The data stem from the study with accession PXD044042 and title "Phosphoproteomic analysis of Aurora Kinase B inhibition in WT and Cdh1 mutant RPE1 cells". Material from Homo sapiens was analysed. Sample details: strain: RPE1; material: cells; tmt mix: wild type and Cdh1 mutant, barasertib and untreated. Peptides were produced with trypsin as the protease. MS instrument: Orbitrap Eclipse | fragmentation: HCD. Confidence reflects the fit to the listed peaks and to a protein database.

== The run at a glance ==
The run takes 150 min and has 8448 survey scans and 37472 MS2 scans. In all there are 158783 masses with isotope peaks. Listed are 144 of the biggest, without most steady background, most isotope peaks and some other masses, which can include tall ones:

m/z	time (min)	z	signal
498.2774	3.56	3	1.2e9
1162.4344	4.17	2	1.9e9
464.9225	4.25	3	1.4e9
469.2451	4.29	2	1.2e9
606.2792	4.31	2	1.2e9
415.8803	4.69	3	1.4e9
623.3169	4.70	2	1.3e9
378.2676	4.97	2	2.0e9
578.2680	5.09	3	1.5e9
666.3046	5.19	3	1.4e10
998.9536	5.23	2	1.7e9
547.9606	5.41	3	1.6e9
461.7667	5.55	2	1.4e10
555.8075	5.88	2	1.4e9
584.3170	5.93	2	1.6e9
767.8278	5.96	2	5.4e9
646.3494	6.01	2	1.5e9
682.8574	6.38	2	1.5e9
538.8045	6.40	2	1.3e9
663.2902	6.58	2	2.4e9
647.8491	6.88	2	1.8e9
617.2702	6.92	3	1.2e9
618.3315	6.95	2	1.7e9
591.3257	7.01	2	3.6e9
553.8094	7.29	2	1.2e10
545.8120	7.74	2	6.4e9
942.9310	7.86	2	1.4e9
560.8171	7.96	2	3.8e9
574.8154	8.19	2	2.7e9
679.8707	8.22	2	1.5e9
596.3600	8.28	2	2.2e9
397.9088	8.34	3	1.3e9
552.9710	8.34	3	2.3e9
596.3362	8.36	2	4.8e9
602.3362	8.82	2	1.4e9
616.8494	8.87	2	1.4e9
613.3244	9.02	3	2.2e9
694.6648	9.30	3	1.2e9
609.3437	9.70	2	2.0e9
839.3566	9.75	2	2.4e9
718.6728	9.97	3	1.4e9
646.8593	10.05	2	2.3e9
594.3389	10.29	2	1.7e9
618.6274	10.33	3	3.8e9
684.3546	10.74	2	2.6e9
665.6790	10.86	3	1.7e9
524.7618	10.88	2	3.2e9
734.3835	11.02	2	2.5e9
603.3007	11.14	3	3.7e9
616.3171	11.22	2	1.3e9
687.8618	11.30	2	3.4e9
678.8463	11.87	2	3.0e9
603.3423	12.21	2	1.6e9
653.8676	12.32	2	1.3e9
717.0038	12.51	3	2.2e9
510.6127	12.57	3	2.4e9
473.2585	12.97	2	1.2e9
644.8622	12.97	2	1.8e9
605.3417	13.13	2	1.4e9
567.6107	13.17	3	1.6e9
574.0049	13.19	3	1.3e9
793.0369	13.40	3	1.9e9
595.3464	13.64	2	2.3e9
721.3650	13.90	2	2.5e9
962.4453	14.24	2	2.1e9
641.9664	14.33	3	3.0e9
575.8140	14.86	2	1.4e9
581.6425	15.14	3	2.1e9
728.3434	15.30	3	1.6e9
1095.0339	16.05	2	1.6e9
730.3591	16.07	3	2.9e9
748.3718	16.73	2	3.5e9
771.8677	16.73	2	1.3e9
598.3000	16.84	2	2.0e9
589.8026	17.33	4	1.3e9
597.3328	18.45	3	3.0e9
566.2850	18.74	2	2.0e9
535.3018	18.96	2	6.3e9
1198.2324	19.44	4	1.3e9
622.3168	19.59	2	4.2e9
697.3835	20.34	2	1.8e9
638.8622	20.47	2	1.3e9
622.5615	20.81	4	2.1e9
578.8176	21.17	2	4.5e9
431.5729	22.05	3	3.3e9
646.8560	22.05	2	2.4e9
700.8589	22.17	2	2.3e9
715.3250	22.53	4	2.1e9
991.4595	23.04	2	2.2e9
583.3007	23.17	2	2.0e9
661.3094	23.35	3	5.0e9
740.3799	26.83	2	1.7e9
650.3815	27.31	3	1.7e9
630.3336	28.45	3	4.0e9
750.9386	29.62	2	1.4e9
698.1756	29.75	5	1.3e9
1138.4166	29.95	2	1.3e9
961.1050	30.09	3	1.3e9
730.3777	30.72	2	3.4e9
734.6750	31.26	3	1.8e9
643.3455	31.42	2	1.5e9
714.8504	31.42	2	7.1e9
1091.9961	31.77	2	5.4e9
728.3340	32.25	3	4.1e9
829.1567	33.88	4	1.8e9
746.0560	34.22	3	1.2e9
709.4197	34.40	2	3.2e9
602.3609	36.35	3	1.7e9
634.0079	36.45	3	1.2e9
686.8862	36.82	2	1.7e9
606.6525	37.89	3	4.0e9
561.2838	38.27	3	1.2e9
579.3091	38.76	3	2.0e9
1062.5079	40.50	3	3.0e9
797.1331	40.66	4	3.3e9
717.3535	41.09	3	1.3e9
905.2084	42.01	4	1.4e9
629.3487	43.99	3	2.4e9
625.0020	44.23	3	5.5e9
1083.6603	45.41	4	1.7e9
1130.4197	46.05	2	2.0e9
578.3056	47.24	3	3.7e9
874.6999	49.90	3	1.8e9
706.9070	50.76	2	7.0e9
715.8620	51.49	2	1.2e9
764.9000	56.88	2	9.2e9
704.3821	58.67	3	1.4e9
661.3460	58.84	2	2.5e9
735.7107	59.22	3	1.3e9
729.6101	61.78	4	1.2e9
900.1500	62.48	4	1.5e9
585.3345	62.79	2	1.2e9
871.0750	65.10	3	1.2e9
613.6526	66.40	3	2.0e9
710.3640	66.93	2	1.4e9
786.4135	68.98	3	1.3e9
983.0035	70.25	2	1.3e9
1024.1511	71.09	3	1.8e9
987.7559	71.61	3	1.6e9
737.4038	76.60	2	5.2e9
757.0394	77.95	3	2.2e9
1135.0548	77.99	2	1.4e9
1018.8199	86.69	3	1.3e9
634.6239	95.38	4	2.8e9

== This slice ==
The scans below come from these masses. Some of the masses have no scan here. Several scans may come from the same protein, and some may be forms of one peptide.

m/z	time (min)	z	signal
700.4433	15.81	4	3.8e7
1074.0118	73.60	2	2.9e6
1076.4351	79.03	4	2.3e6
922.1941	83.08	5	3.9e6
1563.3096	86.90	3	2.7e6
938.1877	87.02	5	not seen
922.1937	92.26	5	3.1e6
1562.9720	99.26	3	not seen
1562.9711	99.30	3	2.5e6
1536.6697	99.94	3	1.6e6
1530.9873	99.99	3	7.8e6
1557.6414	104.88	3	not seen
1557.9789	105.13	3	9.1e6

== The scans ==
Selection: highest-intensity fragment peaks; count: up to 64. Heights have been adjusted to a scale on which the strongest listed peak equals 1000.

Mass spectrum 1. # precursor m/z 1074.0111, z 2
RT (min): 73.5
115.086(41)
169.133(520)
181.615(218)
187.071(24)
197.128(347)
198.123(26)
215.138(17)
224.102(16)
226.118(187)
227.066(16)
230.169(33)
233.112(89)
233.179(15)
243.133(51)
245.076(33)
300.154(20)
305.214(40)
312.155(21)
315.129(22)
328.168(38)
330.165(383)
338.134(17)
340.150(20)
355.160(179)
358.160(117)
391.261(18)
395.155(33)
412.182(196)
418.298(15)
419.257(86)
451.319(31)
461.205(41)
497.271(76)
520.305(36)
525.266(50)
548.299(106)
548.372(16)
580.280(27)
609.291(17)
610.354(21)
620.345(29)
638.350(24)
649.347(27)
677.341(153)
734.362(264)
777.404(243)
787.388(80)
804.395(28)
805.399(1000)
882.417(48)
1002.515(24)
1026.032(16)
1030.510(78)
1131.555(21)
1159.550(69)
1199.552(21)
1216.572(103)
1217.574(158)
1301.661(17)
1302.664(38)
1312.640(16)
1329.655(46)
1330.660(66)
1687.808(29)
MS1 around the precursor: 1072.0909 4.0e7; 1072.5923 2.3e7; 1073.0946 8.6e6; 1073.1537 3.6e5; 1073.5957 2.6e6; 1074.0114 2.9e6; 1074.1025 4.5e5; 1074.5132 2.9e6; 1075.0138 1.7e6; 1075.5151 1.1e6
Fragment ions: 233.11 -> y2 | 330.17 -> y3 | 461.21 -> y4 | 419.26 -> b1 | 548.30 -> b2 | 677.34 -> b3 | 734.36 -> b4 | 805.40 -> b5 | 1030.51 -> b7 | 1159.55 -> b8 | 1216.57 -> b9 | 1329.66 -> b10 | 312.16 -> y3-H2O | 787.39 -> b5-H2O | 1199.55 -> b9-NH3 | 1312.64 -> b10-NH3 | 391.26 -> a1 | 520.31 -> a2 | 649.35 -> a3 | 777.40 -> a5 | 1002.52 -> a7 | 1131.56 -> a8 | 1301.66 -> a10 | 169.13 -> int. PV-CO | 187.07 -> int. EG | 197.13 -> int. PV | 198.12 -> int. PQ-CO | 215.14 -> int. LE-CO | 226.12 -> int. PQ | 227.07 -> int. ED-H2O | 243.13 -> int. LE | 245.08 -> int. ED | 300.15 -> int. EGI | 315.13 -> int. QEG | 328.17 -> int. MPV | 340.15 -> int. LED-H2O | 355.16 -> int. PQE | 358.16 -> int. LED | 412.18 -> int. PQEG | 525.27 -> int. PQEGI | 638.35 -> int. PQEGIL | 305.21 -> whole tag | 1330.66 -> b10 13C
Putative peptide: [TMTpro]-NEEGAPQEGILEDMPVD (confidence 99%)
Source protein: Alpha-synuclein (SNCA, P37840)

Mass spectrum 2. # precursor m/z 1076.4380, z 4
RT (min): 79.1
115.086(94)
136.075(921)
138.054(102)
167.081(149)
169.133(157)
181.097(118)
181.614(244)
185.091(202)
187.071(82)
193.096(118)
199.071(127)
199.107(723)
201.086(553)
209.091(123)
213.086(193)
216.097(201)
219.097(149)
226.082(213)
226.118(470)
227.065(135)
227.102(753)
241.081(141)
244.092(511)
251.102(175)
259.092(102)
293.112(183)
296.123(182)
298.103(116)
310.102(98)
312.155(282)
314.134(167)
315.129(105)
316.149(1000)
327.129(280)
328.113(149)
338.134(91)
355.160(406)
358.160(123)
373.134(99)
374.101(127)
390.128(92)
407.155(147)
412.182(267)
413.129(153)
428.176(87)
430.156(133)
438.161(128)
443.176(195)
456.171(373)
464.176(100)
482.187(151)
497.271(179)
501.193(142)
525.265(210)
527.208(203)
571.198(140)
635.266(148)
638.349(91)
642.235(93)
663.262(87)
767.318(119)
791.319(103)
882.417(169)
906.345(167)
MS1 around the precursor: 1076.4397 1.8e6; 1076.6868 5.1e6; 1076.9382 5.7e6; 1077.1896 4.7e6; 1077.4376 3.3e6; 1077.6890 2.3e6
Fragment ions: 219.10 -> y2 | 316.15 -> y3 | 244.09 -> b2 | 373.13 -> b3 | 430.16 -> b4 | 501.19 -> b5 | 201.09 -> y2-H2O | 226.08 -> b2-H2O | 227.07 -> b2-NH3 | 413.13 -> b4-NH3 | 216.10 -> a2 | 226.12 -> int. GAP | 296.12 -> int. PSE-H2O | 312.16 -> int. PVD | 314.13 -> int. PSE | 315.13 -> int. QEG | 327.13 -> int. PDN | 328.11 -> int. DPD | 355.16 -> int. PQE | 358.16 -> int. LED | 407.16 -> int. YQD | 412.18 -> int. PQEG | 443.18 -> int. PSEE | 456.17 -> int. PDNE | 464.18 -> int. GYQD | 525.27 -> int. PQEGI | 527.21 -> int. PDNEA | 638.35 -> int. PQEGIL | 663.26 -> int. PSEEGY | 136.08 -> immonium Y
Putative peptide: NEEGAPQEGILEDM[Oxidation]PVDPDNEAYEMPSEEGYQDYEPEA (confidence 30%) or NEEGAPQEGILEDMPVDPDNEAYEM[Oxidation]PSEEGYQDYEPEA (confidence 30%) or anything else (confidence 40%)
Source protein: Alpha-synuclein (SNCA, P37840), if the peptide is right

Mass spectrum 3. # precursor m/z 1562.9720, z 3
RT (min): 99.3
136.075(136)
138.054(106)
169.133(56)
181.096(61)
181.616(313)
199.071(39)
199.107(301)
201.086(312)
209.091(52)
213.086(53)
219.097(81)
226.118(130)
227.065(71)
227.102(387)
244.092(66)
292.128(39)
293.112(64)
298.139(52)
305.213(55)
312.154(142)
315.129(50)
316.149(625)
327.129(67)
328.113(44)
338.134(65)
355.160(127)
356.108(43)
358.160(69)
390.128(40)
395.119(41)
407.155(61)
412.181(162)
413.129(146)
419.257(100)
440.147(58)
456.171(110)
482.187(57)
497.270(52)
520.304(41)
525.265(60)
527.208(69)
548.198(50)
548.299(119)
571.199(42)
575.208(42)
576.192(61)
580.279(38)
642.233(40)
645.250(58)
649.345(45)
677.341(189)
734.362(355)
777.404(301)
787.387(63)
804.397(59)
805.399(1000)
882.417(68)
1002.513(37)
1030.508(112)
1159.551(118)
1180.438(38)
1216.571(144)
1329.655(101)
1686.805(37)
Against scan 1, the neutral mass is about 2539.89 Da heavier. Shared peaks include that scan's b2, b3, b4, b5, b7, b8, b9 and b10.
Fragment ions: 219.10 -> y2 | 316.15 -> y3 | 419.26 -> b1 | 548.30 -> b2 | 677.34 -> b3 | 734.36 -> b4 | 805.40 -> b5 | 1030.51 -> b7 | 1159.55 -> b8 | 1216.57 -> b9 | 1329.66 -> b10 | 1686.81 -> b13 | 201.09 -> y2-H2O | 298.14 -> y3-H2O | 787.39 -> b5-H2O | 520.30 -> a2 | 649.35 -> a3 | 777.40 -> a5 | 1002.51 -> a7 | 199.11 -> int. EP-CO | 209.09 -> int. EP-H2O | 213.09 -> int. DP | 226.12 -> int. PQ | 227.10 -> int. EP | 244.09 -> int. NE | 292.13 -> int. YQ | 293.11 -> int. YE | 312.15 -> int. PVD | 315.13 -> int. QEG | 327.13 -> int. PDN | 328.11 -> int. DPD | 355.16 -> int. PQE | 358.16 -> int. LED | 407.16 -> int. YQD | 412.18 -> int. PQEG | 440.15 -> int. YEM[Oxidation] | 456.17 -> int. PDNE | 525.27 -> int. PQEGI | 527.21 -> int. PDNEA | 136.08 -> immonium Y | 305.21 -> whole tag
Putative peptide: [TMTpro]-NEEGAPQEGILEDMPVDPDNEAYEM[Oxidation]PS[Phospho]EEGYQDYEPEA (confidence 65%) or [TMTpro]-NEEGAPQEGILEDMPVDPDNEAYEM[Oxidation]PSEEGYQDY[Phospho]EPEA (confidence 5%) or [TMTpro]-NEEGAPQEGILEDMPVDPDNEAY[Phospho]EM[Oxidation]PSEEGYQDYEPEA (confidence 5%) or [TMTpro]-NEEGAPQEGILEDM[Oxidation]PVDPDNEAYEMPSEEGY[Phospho]QDYEPEA (confidence 5%) or anything else (confidence 20%)
Source protein: Alpha-synuclein (SNCA, P37840)

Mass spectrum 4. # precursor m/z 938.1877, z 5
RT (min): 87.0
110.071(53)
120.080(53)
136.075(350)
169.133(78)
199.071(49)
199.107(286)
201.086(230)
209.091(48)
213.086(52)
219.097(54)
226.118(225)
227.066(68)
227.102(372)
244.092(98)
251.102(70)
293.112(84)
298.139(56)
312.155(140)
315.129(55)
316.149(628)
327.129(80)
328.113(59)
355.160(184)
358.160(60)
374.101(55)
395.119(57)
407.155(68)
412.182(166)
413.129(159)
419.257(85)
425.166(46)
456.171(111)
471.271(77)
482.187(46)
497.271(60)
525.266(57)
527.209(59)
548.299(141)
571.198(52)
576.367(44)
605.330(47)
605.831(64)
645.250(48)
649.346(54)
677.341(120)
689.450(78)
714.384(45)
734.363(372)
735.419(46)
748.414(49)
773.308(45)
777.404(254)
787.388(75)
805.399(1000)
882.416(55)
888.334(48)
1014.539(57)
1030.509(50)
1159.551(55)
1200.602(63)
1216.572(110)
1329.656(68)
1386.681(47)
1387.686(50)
Fragment ions: 219.10 -> y2 | 316.15 -> y3 | 419.26 -> b1 | 548.30 -> b2 | 677.34 -> b3 | 734.36 -> b4 | 805.40 -> b5 | 1030.51 -> b7 | 1159.55 -> b8 | 1216.57 -> b9 | 1329.66 -> b10 | 201.09 -> y2-H2O | 298.14 -> y3-H2O | 787.39 -> b5-H2O | 649.35 -> a3 | 777.40 -> a5 | 199.11 -> int. EP-CO | 209.09 -> int. EP-H2O | 213.09 -> int. DP | 226.12 -> int. PQ | 227.10 -> int. EP | 244.09 -> int. NE | 293.11 -> int. YE | 312.16 -> int. PVD | 315.13 -> int. QEG | 327.13 -> int. PDN | 328.11 -> int. DPD | 355.16 -> int. PQE | 358.16 -> int. LED | 407.16 -> int. YQD | 412.18 -> int. PQEG | 456.17 -> int. PDNE | 525.27 -> int. PQEGI | 527.21 -> int. PDNEA | 136.08 -> immonium Y
Putative peptide: [TMTpro]-NEEGAPQEGILEDM[Oxidation]PVDPDNEAYEMPS[Phospho]EEGYQDYEPEA (confidence 45%) or [TMTpro]-NEEGAPQEGILEDMPVDPDNEAYEM[Oxidation]PSEEGY[Phospho]QDYEPEA (confidence 15%) or [TMTpro]-NEEGAPQEGILEDM[Oxidation]PVDPDNEAYEMPSEEGY[Phospho]QDYEPEA (confidence 10%) or [TMTpro]-NEEGAPQEGILEDM[Oxidation]PVDPDNEAYEMPSEEGYQDY[Phospho]EPEA (confidence 10%) or anything else (confidence 20%)
Source protein: Alpha-synuclein (SNCA, P37840), if the peptide is right

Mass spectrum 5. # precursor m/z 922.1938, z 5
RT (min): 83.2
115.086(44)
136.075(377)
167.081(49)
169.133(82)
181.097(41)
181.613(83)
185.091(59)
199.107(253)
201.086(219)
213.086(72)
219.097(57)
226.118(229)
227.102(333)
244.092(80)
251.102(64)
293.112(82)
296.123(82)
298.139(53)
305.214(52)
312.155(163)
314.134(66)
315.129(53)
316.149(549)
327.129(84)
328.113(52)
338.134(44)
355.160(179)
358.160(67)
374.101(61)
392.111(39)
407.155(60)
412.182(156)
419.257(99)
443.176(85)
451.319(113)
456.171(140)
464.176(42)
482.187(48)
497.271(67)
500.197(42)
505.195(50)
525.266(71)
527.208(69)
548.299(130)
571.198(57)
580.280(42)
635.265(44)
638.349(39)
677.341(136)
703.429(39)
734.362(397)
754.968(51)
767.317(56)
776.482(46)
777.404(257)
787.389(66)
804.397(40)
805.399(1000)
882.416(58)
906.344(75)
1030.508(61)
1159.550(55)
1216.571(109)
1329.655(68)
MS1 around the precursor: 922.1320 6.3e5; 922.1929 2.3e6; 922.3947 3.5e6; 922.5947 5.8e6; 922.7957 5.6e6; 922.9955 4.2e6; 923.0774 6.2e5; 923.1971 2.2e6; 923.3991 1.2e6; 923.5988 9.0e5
Fragment ions: 219.10 -> y2 | 316.15 -> y3 | 419.26 -> b1 | 548.30 -> b2 | 677.34 -> b3 | 734.36 -> b4 | 805.40 -> b5 | 1030.51 -> b7 | 1159.55 -> b8 | 1216.57 -> b9 | 1329.66 -> b10 | 201.09 -> y2-H2O | 298.14 -> y3-H2O | 787.39 -> b5-H2O | 777.40 -> a5 | 167.08 -> int. PS-H2O | 185.09 -> int. PS | 199.11 -> int. EP-CO | 213.09 -> int. DP | 226.12 -> int. PQ | 227.10 -> int. EP | 244.09 -> int. NE | 293.11 -> int. YE | 296.12 -> int. PSE-H2O | 312.16 -> int. PVD | 314.13 -> int. PSE | 315.13 -> int. QEG | 327.13 -> int. PDN | 328.11 -> int. DPD | 355.16 -> int. PQE | 358.16 -> int. LED | 407.16 -> int. YQD | 412.18 -> int. PQEG | 443.18 -> int. PSEE | 456.17 -> int. PDNE | 464.18 -> int. GYQD | 500.20 -> int. PSEEG | 505.20 -> int. DYEP | 525.27 -> int. PQEGI | 527.21 -> int. PDNEA | 638.35 -> int. PQEGIL | 136.08 -> immonium Y | 305.21 -> whole tag
Putative peptide: [TMTpro]-NEEGAPQEGILEDMPVDPDNEAYEM[Oxidation]PSEEGYQDYEPEA (confidence 45%) or [TMTpro]-NEEGAPQEGILEDM[Oxidation]PVDPDNEAYEMPSEEGYQDYEPEA (confidence 40%)
Source protein: Alpha-synuclein (SNCA, P37840)

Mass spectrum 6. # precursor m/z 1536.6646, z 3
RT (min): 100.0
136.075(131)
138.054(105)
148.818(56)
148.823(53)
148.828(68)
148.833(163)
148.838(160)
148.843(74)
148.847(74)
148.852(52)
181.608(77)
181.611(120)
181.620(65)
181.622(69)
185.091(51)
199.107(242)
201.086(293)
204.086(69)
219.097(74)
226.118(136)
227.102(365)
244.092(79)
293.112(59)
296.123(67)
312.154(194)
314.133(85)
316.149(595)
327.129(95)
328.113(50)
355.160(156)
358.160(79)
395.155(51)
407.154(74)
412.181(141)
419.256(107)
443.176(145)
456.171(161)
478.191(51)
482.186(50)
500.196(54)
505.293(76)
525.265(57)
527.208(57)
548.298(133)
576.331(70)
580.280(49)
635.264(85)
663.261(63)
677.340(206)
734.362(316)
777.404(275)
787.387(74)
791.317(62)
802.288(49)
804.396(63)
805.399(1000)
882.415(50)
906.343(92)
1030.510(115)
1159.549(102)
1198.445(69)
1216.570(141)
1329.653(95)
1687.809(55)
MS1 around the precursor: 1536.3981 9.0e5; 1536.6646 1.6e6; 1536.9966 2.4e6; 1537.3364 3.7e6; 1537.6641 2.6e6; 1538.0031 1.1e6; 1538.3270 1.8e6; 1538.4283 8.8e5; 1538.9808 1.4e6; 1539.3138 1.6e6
Fragment ions: 219.10 -> y2 | 316.15 -> y3 | 419.26 -> b1 | 548.30 -> b2 | 677.34 -> b3 | 734.36 -> b4 | 805.40 -> b5 | 1030.51 -> b7 | 1159.55 -> b8 | 1216.57 -> b9 | 1329.65 -> b10 | 201.09 -> y2-H2O | 787.39 -> b5-H2O | 777.40 -> a5 | 185.09 -> int. PS | 199.11 -> int. EP-CO | 226.12 -> int. PQ | 227.10 -> int. EP | 244.09 -> int. NE | 293.11 -> int. YE | 296.12 -> int. PSE-H2O | 312.15 -> int. PVD | 314.13 -> int. PSE | 327.13 -> int. PDN | 328.11 -> int. DPD | 355.16 -> int. PQE | 358.16 -> int. LED | 407.15 -> int. YQD | 412.18 -> int. PQEG | 443.18 -> int. PSEE | 456.17 -> int. PDNE | 478.19 -> int. NEAY | 500.20 -> int. PSEEG | 525.27 -> int. PQEGI | 527.21 -> int. PDNEA | 663.26 -> int. PSEEGY | 136.08 -> immonium Y
Putative peptide: [TMTpro]-NEEGAPQEGILEDMPVDPDNEAYEM[Oxidation]PSEEGYQDYEPEA isolated at M+1 (confidence 45%) or [TMTpro]-NEEGAPQEGILEDM[Oxidation]PVDPDNEAYEMPSEEGYQDYEPEA isolated at M+1 (confidence 35%) or anything else (confidence 20%)
Source protein: Alpha-synuclein (SNCA, P37840)

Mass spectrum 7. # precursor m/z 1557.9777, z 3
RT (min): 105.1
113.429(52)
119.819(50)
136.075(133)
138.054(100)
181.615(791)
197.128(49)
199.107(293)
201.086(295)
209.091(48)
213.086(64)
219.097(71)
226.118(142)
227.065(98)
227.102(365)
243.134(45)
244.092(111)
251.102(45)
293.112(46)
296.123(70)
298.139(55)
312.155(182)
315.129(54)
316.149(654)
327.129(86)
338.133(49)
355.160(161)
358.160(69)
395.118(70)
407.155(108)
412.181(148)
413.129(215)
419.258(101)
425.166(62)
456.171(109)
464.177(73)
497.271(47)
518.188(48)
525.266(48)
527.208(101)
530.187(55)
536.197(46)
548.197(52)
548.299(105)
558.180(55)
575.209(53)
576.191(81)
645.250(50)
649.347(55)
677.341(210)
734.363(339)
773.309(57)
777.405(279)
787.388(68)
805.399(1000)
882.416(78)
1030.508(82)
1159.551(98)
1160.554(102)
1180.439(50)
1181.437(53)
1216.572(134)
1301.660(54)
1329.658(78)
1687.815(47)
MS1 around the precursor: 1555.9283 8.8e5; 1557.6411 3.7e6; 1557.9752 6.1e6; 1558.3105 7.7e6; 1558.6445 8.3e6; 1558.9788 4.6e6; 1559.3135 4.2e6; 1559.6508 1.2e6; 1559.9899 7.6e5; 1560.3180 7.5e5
Fragment ions: 219.10 -> y2 | 316.15 -> y3 | 419.26 -> b1 | 548.30 -> b2 | 677.34 -> b3 | 734.36 -> b4 | 805.40 -> b5 | 1030.51 -> b7 | 1159.55 -> b8 | 1216.57 -> b9 | 1329.66 -> b10 | 201.09 -> y2-H2O | 298.14 -> y3-H2O | 787.39 -> b5-H2O | 649.35 -> a3 | 777.41 -> a5 | 1301.66 -> a10 | 197.13 -> int. PV | 199.11 -> int. EP-CO | 209.09 -> int. EP-H2O | 213.09 -> int. DP | 226.12 -> int. PQ | 227.10 -> int. EP | 243.13 -> int. LE | 244.09 -> int. NE | 293.11 -> int. YE | 312.16 -> int. PVD | 315.13 -> int. QEG | 327.13 -> int. PDN | 355.16 -> int. PQE | 358.16 -> int. LED | 407.16 -> int. YQD | 412.18 -> int. PQEG | 456.17 -> int. PDNE | 464.18 -> int. GYQD | 525.27 -> int. PQEGI | 527.21 -> int. PDNEA | 536.20 -> int. QDYE | 136.08 -> immonium Y | 1160.55 -> b8 13C
Putative peptide: [TMTpro]-NEEGAPQEGILEDMPVDPDNEAYEMPS[Phospho]EEGYQDYEPEA isolated at M+1 (confidence 65%) or [TMTpro]-NEEGAPQEGILEDMPVDPDNEAYEMPSEEGYQDY[Phospho]EPEA isolated at M+1 (confidence 10%) or [TMTpro]-NEEGAPQEGILEDMPVDPDNEAY[Phospho]EMPSEEGYQDYEPEA isolated at M+1 (confidence 10%) or [TMTpro]-NEEGAPQEGILEDMPVDPDNEAYEMPSEEGY[Phospho]QDYEPEA isolated at M+1 (confidence 5%)
Source protein: Alpha-synuclein (SNCA, P37840)

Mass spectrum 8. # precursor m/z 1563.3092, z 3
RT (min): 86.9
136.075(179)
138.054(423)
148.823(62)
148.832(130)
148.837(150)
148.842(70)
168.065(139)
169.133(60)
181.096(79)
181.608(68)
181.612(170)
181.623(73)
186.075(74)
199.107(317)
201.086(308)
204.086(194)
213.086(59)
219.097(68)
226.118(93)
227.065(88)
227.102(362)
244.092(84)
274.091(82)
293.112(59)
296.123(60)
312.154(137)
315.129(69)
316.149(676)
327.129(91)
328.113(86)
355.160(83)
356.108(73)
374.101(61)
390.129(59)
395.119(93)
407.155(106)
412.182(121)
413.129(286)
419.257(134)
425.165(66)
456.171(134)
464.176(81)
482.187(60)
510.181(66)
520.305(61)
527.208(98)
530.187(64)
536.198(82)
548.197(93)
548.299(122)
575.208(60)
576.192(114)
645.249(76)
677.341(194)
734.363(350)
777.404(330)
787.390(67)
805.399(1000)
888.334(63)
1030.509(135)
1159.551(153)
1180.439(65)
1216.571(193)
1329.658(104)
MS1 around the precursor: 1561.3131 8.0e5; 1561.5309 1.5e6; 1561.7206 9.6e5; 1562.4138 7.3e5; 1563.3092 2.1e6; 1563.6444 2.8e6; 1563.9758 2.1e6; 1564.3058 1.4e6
Fragment ions: 219.10 -> y2 | 316.15 -> y3 | 419.26 -> b1 | 548.30 -> b2 | 677.34 -> b3 | 734.36 -> b4 | 805.40 -> b5 | 1030.51 -> b7 | 1159.55 -> b8 | 1216.57 -> b9 | 1329.66 -> b10 | 201.09 -> y2-H2O | 787.39 -> b5-H2O | 520.31 -> a2 | 777.40 -> a5 | 199.11 -> int. EP-CO | 213.09 -> int. DP | 226.12 -> int. PQ | 227.10 -> int. EP | 244.09 -> int. NE | 293.11 -> int. YE | 312.15 -> int. PVD | 315.13 -> int. QEG | 327.13 -> int. PDN | 328.11 -> int. DPD | 355.16 -> int. PQE | 407.16 -> int. YQD | 412.18 -> int. PQEG | 456.17 -> int. PDNE | 464.18 -> int. GYQD | 527.21 -> int. PDNEA | 536.20 -> int. QDYE | 136.08 -> immonium Y
Putative peptide: [TMTpro]-NEEGAPQEGILEDM[Oxidation]PVDPDNEAYEMPS[Phospho]EEGYQDYEPEA isolated at M+1 (confidence 55%) or [TMTpro]-NEEGAPQEGILEDMPVDPDNEAYEM[Oxidation]PSEEGY[Phospho]QDYEPEA isolated at M+1 (confidence 10%) or [TMTpro]-NEEGAPQEGILEDM[Oxidation]PVDPDNEAY[Phospho]EMPSEEGYQDYEPEA isolated at M+1 (confidence 10%) or [TMTpro]-NEEGAPQEGILEDM[Oxidation]PVDPDNEAYEMPSEEGY[Phospho]QDYEPEA isolated at M+1 (confidence 5%) or anything else (confidence 20%)
Source protein: Alpha-synuclein (SNCA, P37840)

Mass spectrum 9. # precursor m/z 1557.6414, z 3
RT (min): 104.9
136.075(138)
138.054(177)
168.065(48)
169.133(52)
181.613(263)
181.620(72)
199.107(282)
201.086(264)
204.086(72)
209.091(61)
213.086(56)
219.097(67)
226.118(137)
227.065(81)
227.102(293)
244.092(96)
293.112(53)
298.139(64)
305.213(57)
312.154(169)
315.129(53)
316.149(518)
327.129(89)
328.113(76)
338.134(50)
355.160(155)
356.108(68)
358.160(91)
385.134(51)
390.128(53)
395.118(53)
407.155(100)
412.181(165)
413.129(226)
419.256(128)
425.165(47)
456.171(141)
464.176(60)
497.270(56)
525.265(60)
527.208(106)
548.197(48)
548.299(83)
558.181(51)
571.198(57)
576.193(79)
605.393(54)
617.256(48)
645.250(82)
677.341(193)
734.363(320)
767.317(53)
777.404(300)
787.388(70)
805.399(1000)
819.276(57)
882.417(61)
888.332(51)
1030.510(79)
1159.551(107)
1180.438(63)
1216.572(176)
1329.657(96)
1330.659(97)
Against scan 1, the neutral mass is about 2523.89 Da heavier. Recurring here: scan 1's b2, b3, b4, b5, b7, b8, b9 and b10.
Fragment ions: 219.10 -> y2 | 316.15 -> y3 | 419.26 -> b1 | 548.30 -> b2 | 677.34 -> b3 | 734.36 -> b4 | 805.40 -> b5 | 1030.51 -> b7 | 1159.55 -> b8 | 1216.57 -> b9 | 1329.66 -> b10 | 201.09 -> y2-H2O | 298.14 -> y3-H2O | 787.39 -> b5-H2O | 777.40 -> a5 | 199.11 -> int. EP-CO | 209.09 -> int. EP-H2O | 213.09 -> int. DP | 226.12 -> int. PQ | 227.10 -> int. EP | 244.09 -> int. NE | 293.11 -> int. YE | 312.15 -> int. PVD | 315.13 -> int. QEG | 327.13 -> int. PDN | 328.11 -> int. DPD | 355.16 -> int. PQE | 358.16 -> int. LED | 407.16 -> int. YQD | 412.18 -> int. PQEG | 456.17 -> int. PDNE | 464.18 -> int. GYQD | 525.27 -> int. PQEGI | 527.21 -> int. PDNEA | 136.08 -> immonium Y | 305.21 -> whole tag | 1330.66 -> b10 13C
Putative peptide: [TMTpro]-NEEGAPQEGILEDMPVDPDNEAYEMPS[Phospho]EEGYQDYEPEA (confidence 65%) or [TMTpro]-NEEGAPQEGILEDMPVDPDNEAYEMPSEEGYQDY[Phospho]EPEA (confidence 10%) or [TMTpro]-NEEGAPQEGILEDMPVDPDNEAY[Phospho]EMPSEEGYQDYEPEA (confidence 10%) or [TMTpro]-NEEGAPQEGILEDMPVDPDNEAYEMPSEEGY[Phospho]QDYEPEA (confidence 5%)
Source protein: Alpha-synuclein (SNCA, P37840)

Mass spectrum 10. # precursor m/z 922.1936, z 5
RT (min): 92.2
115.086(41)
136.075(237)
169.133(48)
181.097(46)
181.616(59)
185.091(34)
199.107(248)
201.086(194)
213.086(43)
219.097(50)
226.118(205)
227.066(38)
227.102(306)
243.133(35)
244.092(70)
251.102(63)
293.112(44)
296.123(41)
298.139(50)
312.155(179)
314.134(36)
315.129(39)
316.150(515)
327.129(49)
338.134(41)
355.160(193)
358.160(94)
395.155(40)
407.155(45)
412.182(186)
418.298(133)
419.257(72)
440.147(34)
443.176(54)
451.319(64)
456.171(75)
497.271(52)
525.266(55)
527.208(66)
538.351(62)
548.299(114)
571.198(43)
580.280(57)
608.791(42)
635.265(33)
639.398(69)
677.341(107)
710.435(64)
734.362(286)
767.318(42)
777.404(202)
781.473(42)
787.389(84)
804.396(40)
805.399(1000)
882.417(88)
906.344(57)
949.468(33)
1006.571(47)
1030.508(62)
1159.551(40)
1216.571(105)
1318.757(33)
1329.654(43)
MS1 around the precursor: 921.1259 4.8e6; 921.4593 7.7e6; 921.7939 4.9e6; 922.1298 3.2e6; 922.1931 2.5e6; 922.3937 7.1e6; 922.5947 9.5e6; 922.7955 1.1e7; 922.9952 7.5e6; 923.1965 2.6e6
Fragment ions: 219.10 -> y2 | 316.15 -> y3 | 419.26 -> b1 | 548.30 -> b2 | 677.34 -> b3 | 734.36 -> b4 | 805.40 -> b5 | 1030.51 -> b7 | 1159.55 -> b8 | 1216.57 -> b9 | 1329.65 -> b10 | 201.09 -> y2-H2O | 298.14 -> y3-H2O | 787.39 -> b5-H2O | 777.40 -> a5 | 185.09 -> int. PS | 199.11 -> int. EP-CO | 213.09 -> int. DP | 226.12 -> int. PQ | 227.10 -> int. EP | 243.13 -> int. LE | 244.09 -> int. NE | 293.11 -> int. YE | 296.12 -> int. PSE-H2O | 312.16 -> int. PVD | 314.13 -> int. PSE | 315.13 -> int. QEG | 327.13 -> int. PDN | 355.16 -> int. PQE | 358.16 -> int. LED | 407.16 -> int. YQD | 412.18 -> int. PQEG | 440.15 -> int. YEM[Oxidation] | 443.18 -> int. PSEE | 456.17 -> int. PDNE | 525.27 -> int. PQEGI | 527.21 -> int. PDNEA | 136.08 -> immonium Y
Putative peptide: [TMTpro]-NEEGAPQEGILEDMPVDPDNEAYEM[Oxidation]PSEEGYQDYEPEA (confidence 45%) or [TMTpro]-NEEGAPQEGILEDM[Oxidation]PVDPDNEAYEMPSEEGYQDYEPEA (confidence 45%)
Source protein: Alpha-synuclein (SNCA, P37840)

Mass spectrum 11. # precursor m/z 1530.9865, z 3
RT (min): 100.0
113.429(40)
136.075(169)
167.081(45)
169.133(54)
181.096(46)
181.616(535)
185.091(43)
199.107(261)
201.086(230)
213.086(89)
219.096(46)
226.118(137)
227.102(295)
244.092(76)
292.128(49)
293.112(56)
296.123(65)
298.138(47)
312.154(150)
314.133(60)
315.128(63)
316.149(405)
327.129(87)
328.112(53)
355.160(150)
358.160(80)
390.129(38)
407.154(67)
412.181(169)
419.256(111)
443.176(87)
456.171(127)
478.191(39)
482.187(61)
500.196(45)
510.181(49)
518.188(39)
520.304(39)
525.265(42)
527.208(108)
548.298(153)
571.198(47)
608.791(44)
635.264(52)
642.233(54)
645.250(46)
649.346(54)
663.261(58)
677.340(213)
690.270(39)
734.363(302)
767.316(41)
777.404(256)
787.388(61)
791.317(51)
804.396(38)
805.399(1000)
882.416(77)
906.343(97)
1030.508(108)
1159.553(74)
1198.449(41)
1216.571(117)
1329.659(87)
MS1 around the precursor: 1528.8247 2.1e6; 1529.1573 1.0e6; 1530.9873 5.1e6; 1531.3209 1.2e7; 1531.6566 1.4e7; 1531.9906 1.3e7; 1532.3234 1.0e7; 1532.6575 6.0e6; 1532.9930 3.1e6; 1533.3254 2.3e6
Relative to scan 1, the neutral mass is about 2443.93 Da heavier. The peaks in common include that scan's b2, b3, b4, b5, b7, b8, b9 and b10.
Fragment ions: 219.10 -> y2 | 316.15 -> y3 | 419.26 -> b1 | 548.30 -> b2 | 677.34 -> b3 | 734.36 -> b4 | 805.40 -> b5 | 1030.51 -> b7 | 1159.55 -> b8 | 1216.57 -> b9 | 1329.66 -> b10 | 201.09 -> y2-H2O | 298.14 -> y3-H2O | 787.39 -> b5-H2O | 520.30 -> a2 | 649.35 -> a3 | 777.40 -> a5 | 167.08 -> int. PS-H2O | 185.09 -> int. PS | 199.11 -> int. EP-CO | 213.09 -> int. DP | 226.12 -> int. PQ | 227.10 -> int. EP | 244.09 -> int. NE | 292.13 -> int. YQ | 293.11 -> int. YE | 296.12 -> int. PSE-H2O | 312.15 -> int. PVD | 314.13 -> int. PSE | 315.13 -> int. QEG | 327.13 -> int. PDN | 328.11 -> int. DPD | 355.16 -> int. PQE | 358.16 -> int. LED | 407.15 -> int. YQD | 412.18 -> int. PQEG | 443.18 -> int. PSEE | 456.17 -> int. PDNE | 478.19 -> int. NEAY | 500.20 -> int. PSEEG | 525.27 -> int. PQEGI | 527.21 -> int. PDNEA | 663.26 -> int. PSEEGY | 690.27 -> int. PDNEAY | 136.08 -> immonium Y
Putative peptide: [TMTpro]-NEEGAPQEGILEDMPVDPDNEAYEMPSEEGYQDYEPEA (confidence 90%)
Source protein: Alpha-synuclein (SNCA, P37840)

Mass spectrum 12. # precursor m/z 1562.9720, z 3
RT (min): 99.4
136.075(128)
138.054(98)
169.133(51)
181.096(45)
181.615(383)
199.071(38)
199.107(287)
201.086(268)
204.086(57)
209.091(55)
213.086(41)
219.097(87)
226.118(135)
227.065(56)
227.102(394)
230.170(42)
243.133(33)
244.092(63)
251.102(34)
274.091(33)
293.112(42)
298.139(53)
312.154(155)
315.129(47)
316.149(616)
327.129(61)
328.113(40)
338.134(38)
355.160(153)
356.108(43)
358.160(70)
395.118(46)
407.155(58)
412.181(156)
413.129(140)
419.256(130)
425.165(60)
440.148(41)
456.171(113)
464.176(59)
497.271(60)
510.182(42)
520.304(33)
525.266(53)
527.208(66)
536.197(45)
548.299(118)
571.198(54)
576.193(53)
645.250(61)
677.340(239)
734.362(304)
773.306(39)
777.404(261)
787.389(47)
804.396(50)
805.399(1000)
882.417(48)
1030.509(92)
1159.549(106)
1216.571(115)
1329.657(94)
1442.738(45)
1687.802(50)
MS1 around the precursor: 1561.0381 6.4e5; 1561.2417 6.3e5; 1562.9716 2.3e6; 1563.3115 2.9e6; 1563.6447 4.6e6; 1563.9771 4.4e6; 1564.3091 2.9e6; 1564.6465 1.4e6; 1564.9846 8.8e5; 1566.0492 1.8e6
Relative to scan 11, the neutral mass is about 95.96 Da heavier. The peaks in common include that scan's b4, b5, b7, b8, b9, b10, y2 and y3.
Fragment ions: 219.10 -> y2 | 316.15 -> y3 | 419.26 -> b1 | 548.30 -> b2 | 677.34 -> b3 | 734.36 -> b4 | 805.40 -> b5 | 1030.51 -> b7 | 1159.55 -> b8 | 1216.57 -> b9 | 1329.66 -> b10 | 1442.74 -> b11 | 201.09 -> y2-H2O | 298.14 -> y3-H2O | 787.39 -> b5-H2O | 520.30 -> a2 | 777.40 -> a5 | 199.11 -> int. EP-CO | 209.09 -> int. EP-H2O | 213.09 -> int. DP | 226.12 -> int. PQ | 227.10 -> int. EP | 243.13 -> int. LE | 244.09 -> int. NE | 293.11 -> int. YE | 312.15 -> int. PVD | 315.13 -> int. QEG | 327.13 -> int. PDN | 328.11 -> int. DPD | 355.16 -> int. PQE | 358.16 -> int. LED | 407.16 -> int. YQD | 412.18 -> int. PQEG | 456.17 -> int. PDNE | 464.18 -> int. GYQD | 525.27 -> int. PQEGI | 527.21 -> int. PDNEA | 536.20 -> int. QDYE | 136.08 -> immonium Y
Putative peptide: [TMTpro]-NEEGAPQEGILEDM[Oxidation]PVDPDNEAYEMPS[Phospho]EEGYQDYEPEA (confidence 65%) or [TMTpro]-NEEGAPQEGILEDM[Oxidation]PVDPDNEAYEMPSEEGYQDY[Phospho]EPEA (confidence 5%) or [TMTpro]-NEEGAPQEGILEDM[Oxidation]PVDPDNEAY[Phospho]EMPSEEGYQDYEPEA (confidence 5%) or [TMTpro]-NEEGAPQEGILEDMPVDPDNEAYEM[Oxidation]PSEEGY[Phospho]QDYEPEA (confidence 5%) or anything else (confidence 20%)
Source protein: Alpha-synuclein (SNCA, P37840)

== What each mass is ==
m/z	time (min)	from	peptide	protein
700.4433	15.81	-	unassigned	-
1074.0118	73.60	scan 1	[TMTpro]-NEEGAPQEGILEDMPVD	SNCA
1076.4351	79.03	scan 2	NEEGAPQEGILEDM[Oxidation]PVDPDNEAYEMPSEEGYQDYEPEA (only a guess)	SNCA, if the peptide is right
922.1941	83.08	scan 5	[TMTpro]-NEEGAPQEGILEDMPVDPDNEAYEM[Oxidation]PSEEGYQDYEPEA (site uncertain)	SNCA
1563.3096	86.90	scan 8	[TMTpro]-NEEGAPQEGILEDM[Oxidation]PVDPDNEAYEMPS[Phospho]EEGYQDYEPEA isolated at M+1 (site uncertain)	SNCA
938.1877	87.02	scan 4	[TMTpro]-NEEGAPQEGILEDM[Oxidation]PVDPDNEAYEMPS[Phospho]EEGYQDYEPEA (only a guess)	SNCA, if the peptide is right
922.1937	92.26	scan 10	[TMTpro]-NEEGAPQEGILEDMPVDPDNEAYEM[Oxidation]PSEEGYQDYEPEA (site uncertain)	SNCA
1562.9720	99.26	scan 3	[TMTpro]-NEEGAPQEGILEDMPVDPDNEAYEM[Oxidation]PS[Phospho]EEGYQDYEPEA (site uncertain)	SNCA
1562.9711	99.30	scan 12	[TMTpro]-NEEGAPQEGILEDM[Oxidation]PVDPDNEAYEMPS[Phospho]EEGYQDYEPEA (site uncertain)	SNCA
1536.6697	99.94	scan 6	[TMTpro]-NEEGAPQEGILEDMPVDPDNEAYEM[Oxidation]PSEEGYQDYEPEA isolated at M+1 (site uncertain)	SNCA
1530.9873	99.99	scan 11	[TMTpro]-NEEGAPQEGILEDMPVDPDNEAYEMPSEEGYQDYEPEA	SNCA
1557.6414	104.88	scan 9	[TMTpro]-NEEGAPQEGILEDMPVDPDNEAYEMPS[Phospho]EEGYQDYEPEA (site uncertain)	SNCA
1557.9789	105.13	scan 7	[TMTpro]-NEEGAPQEGILEDMPVDPDNEAYEMPS[Phospho]EEGYQDYEPEA isolated at M+1 (site uncertain)	SNCA

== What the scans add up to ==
- Scans 1, 3, 5, 6, 7, 8, 9, 10, 11 and 12: 2 peptides of Alpha-synuclein (SNCA, P37840). These scans cover residues 103-140 of its 140 residues. Scans 2 and 4 may belong here too.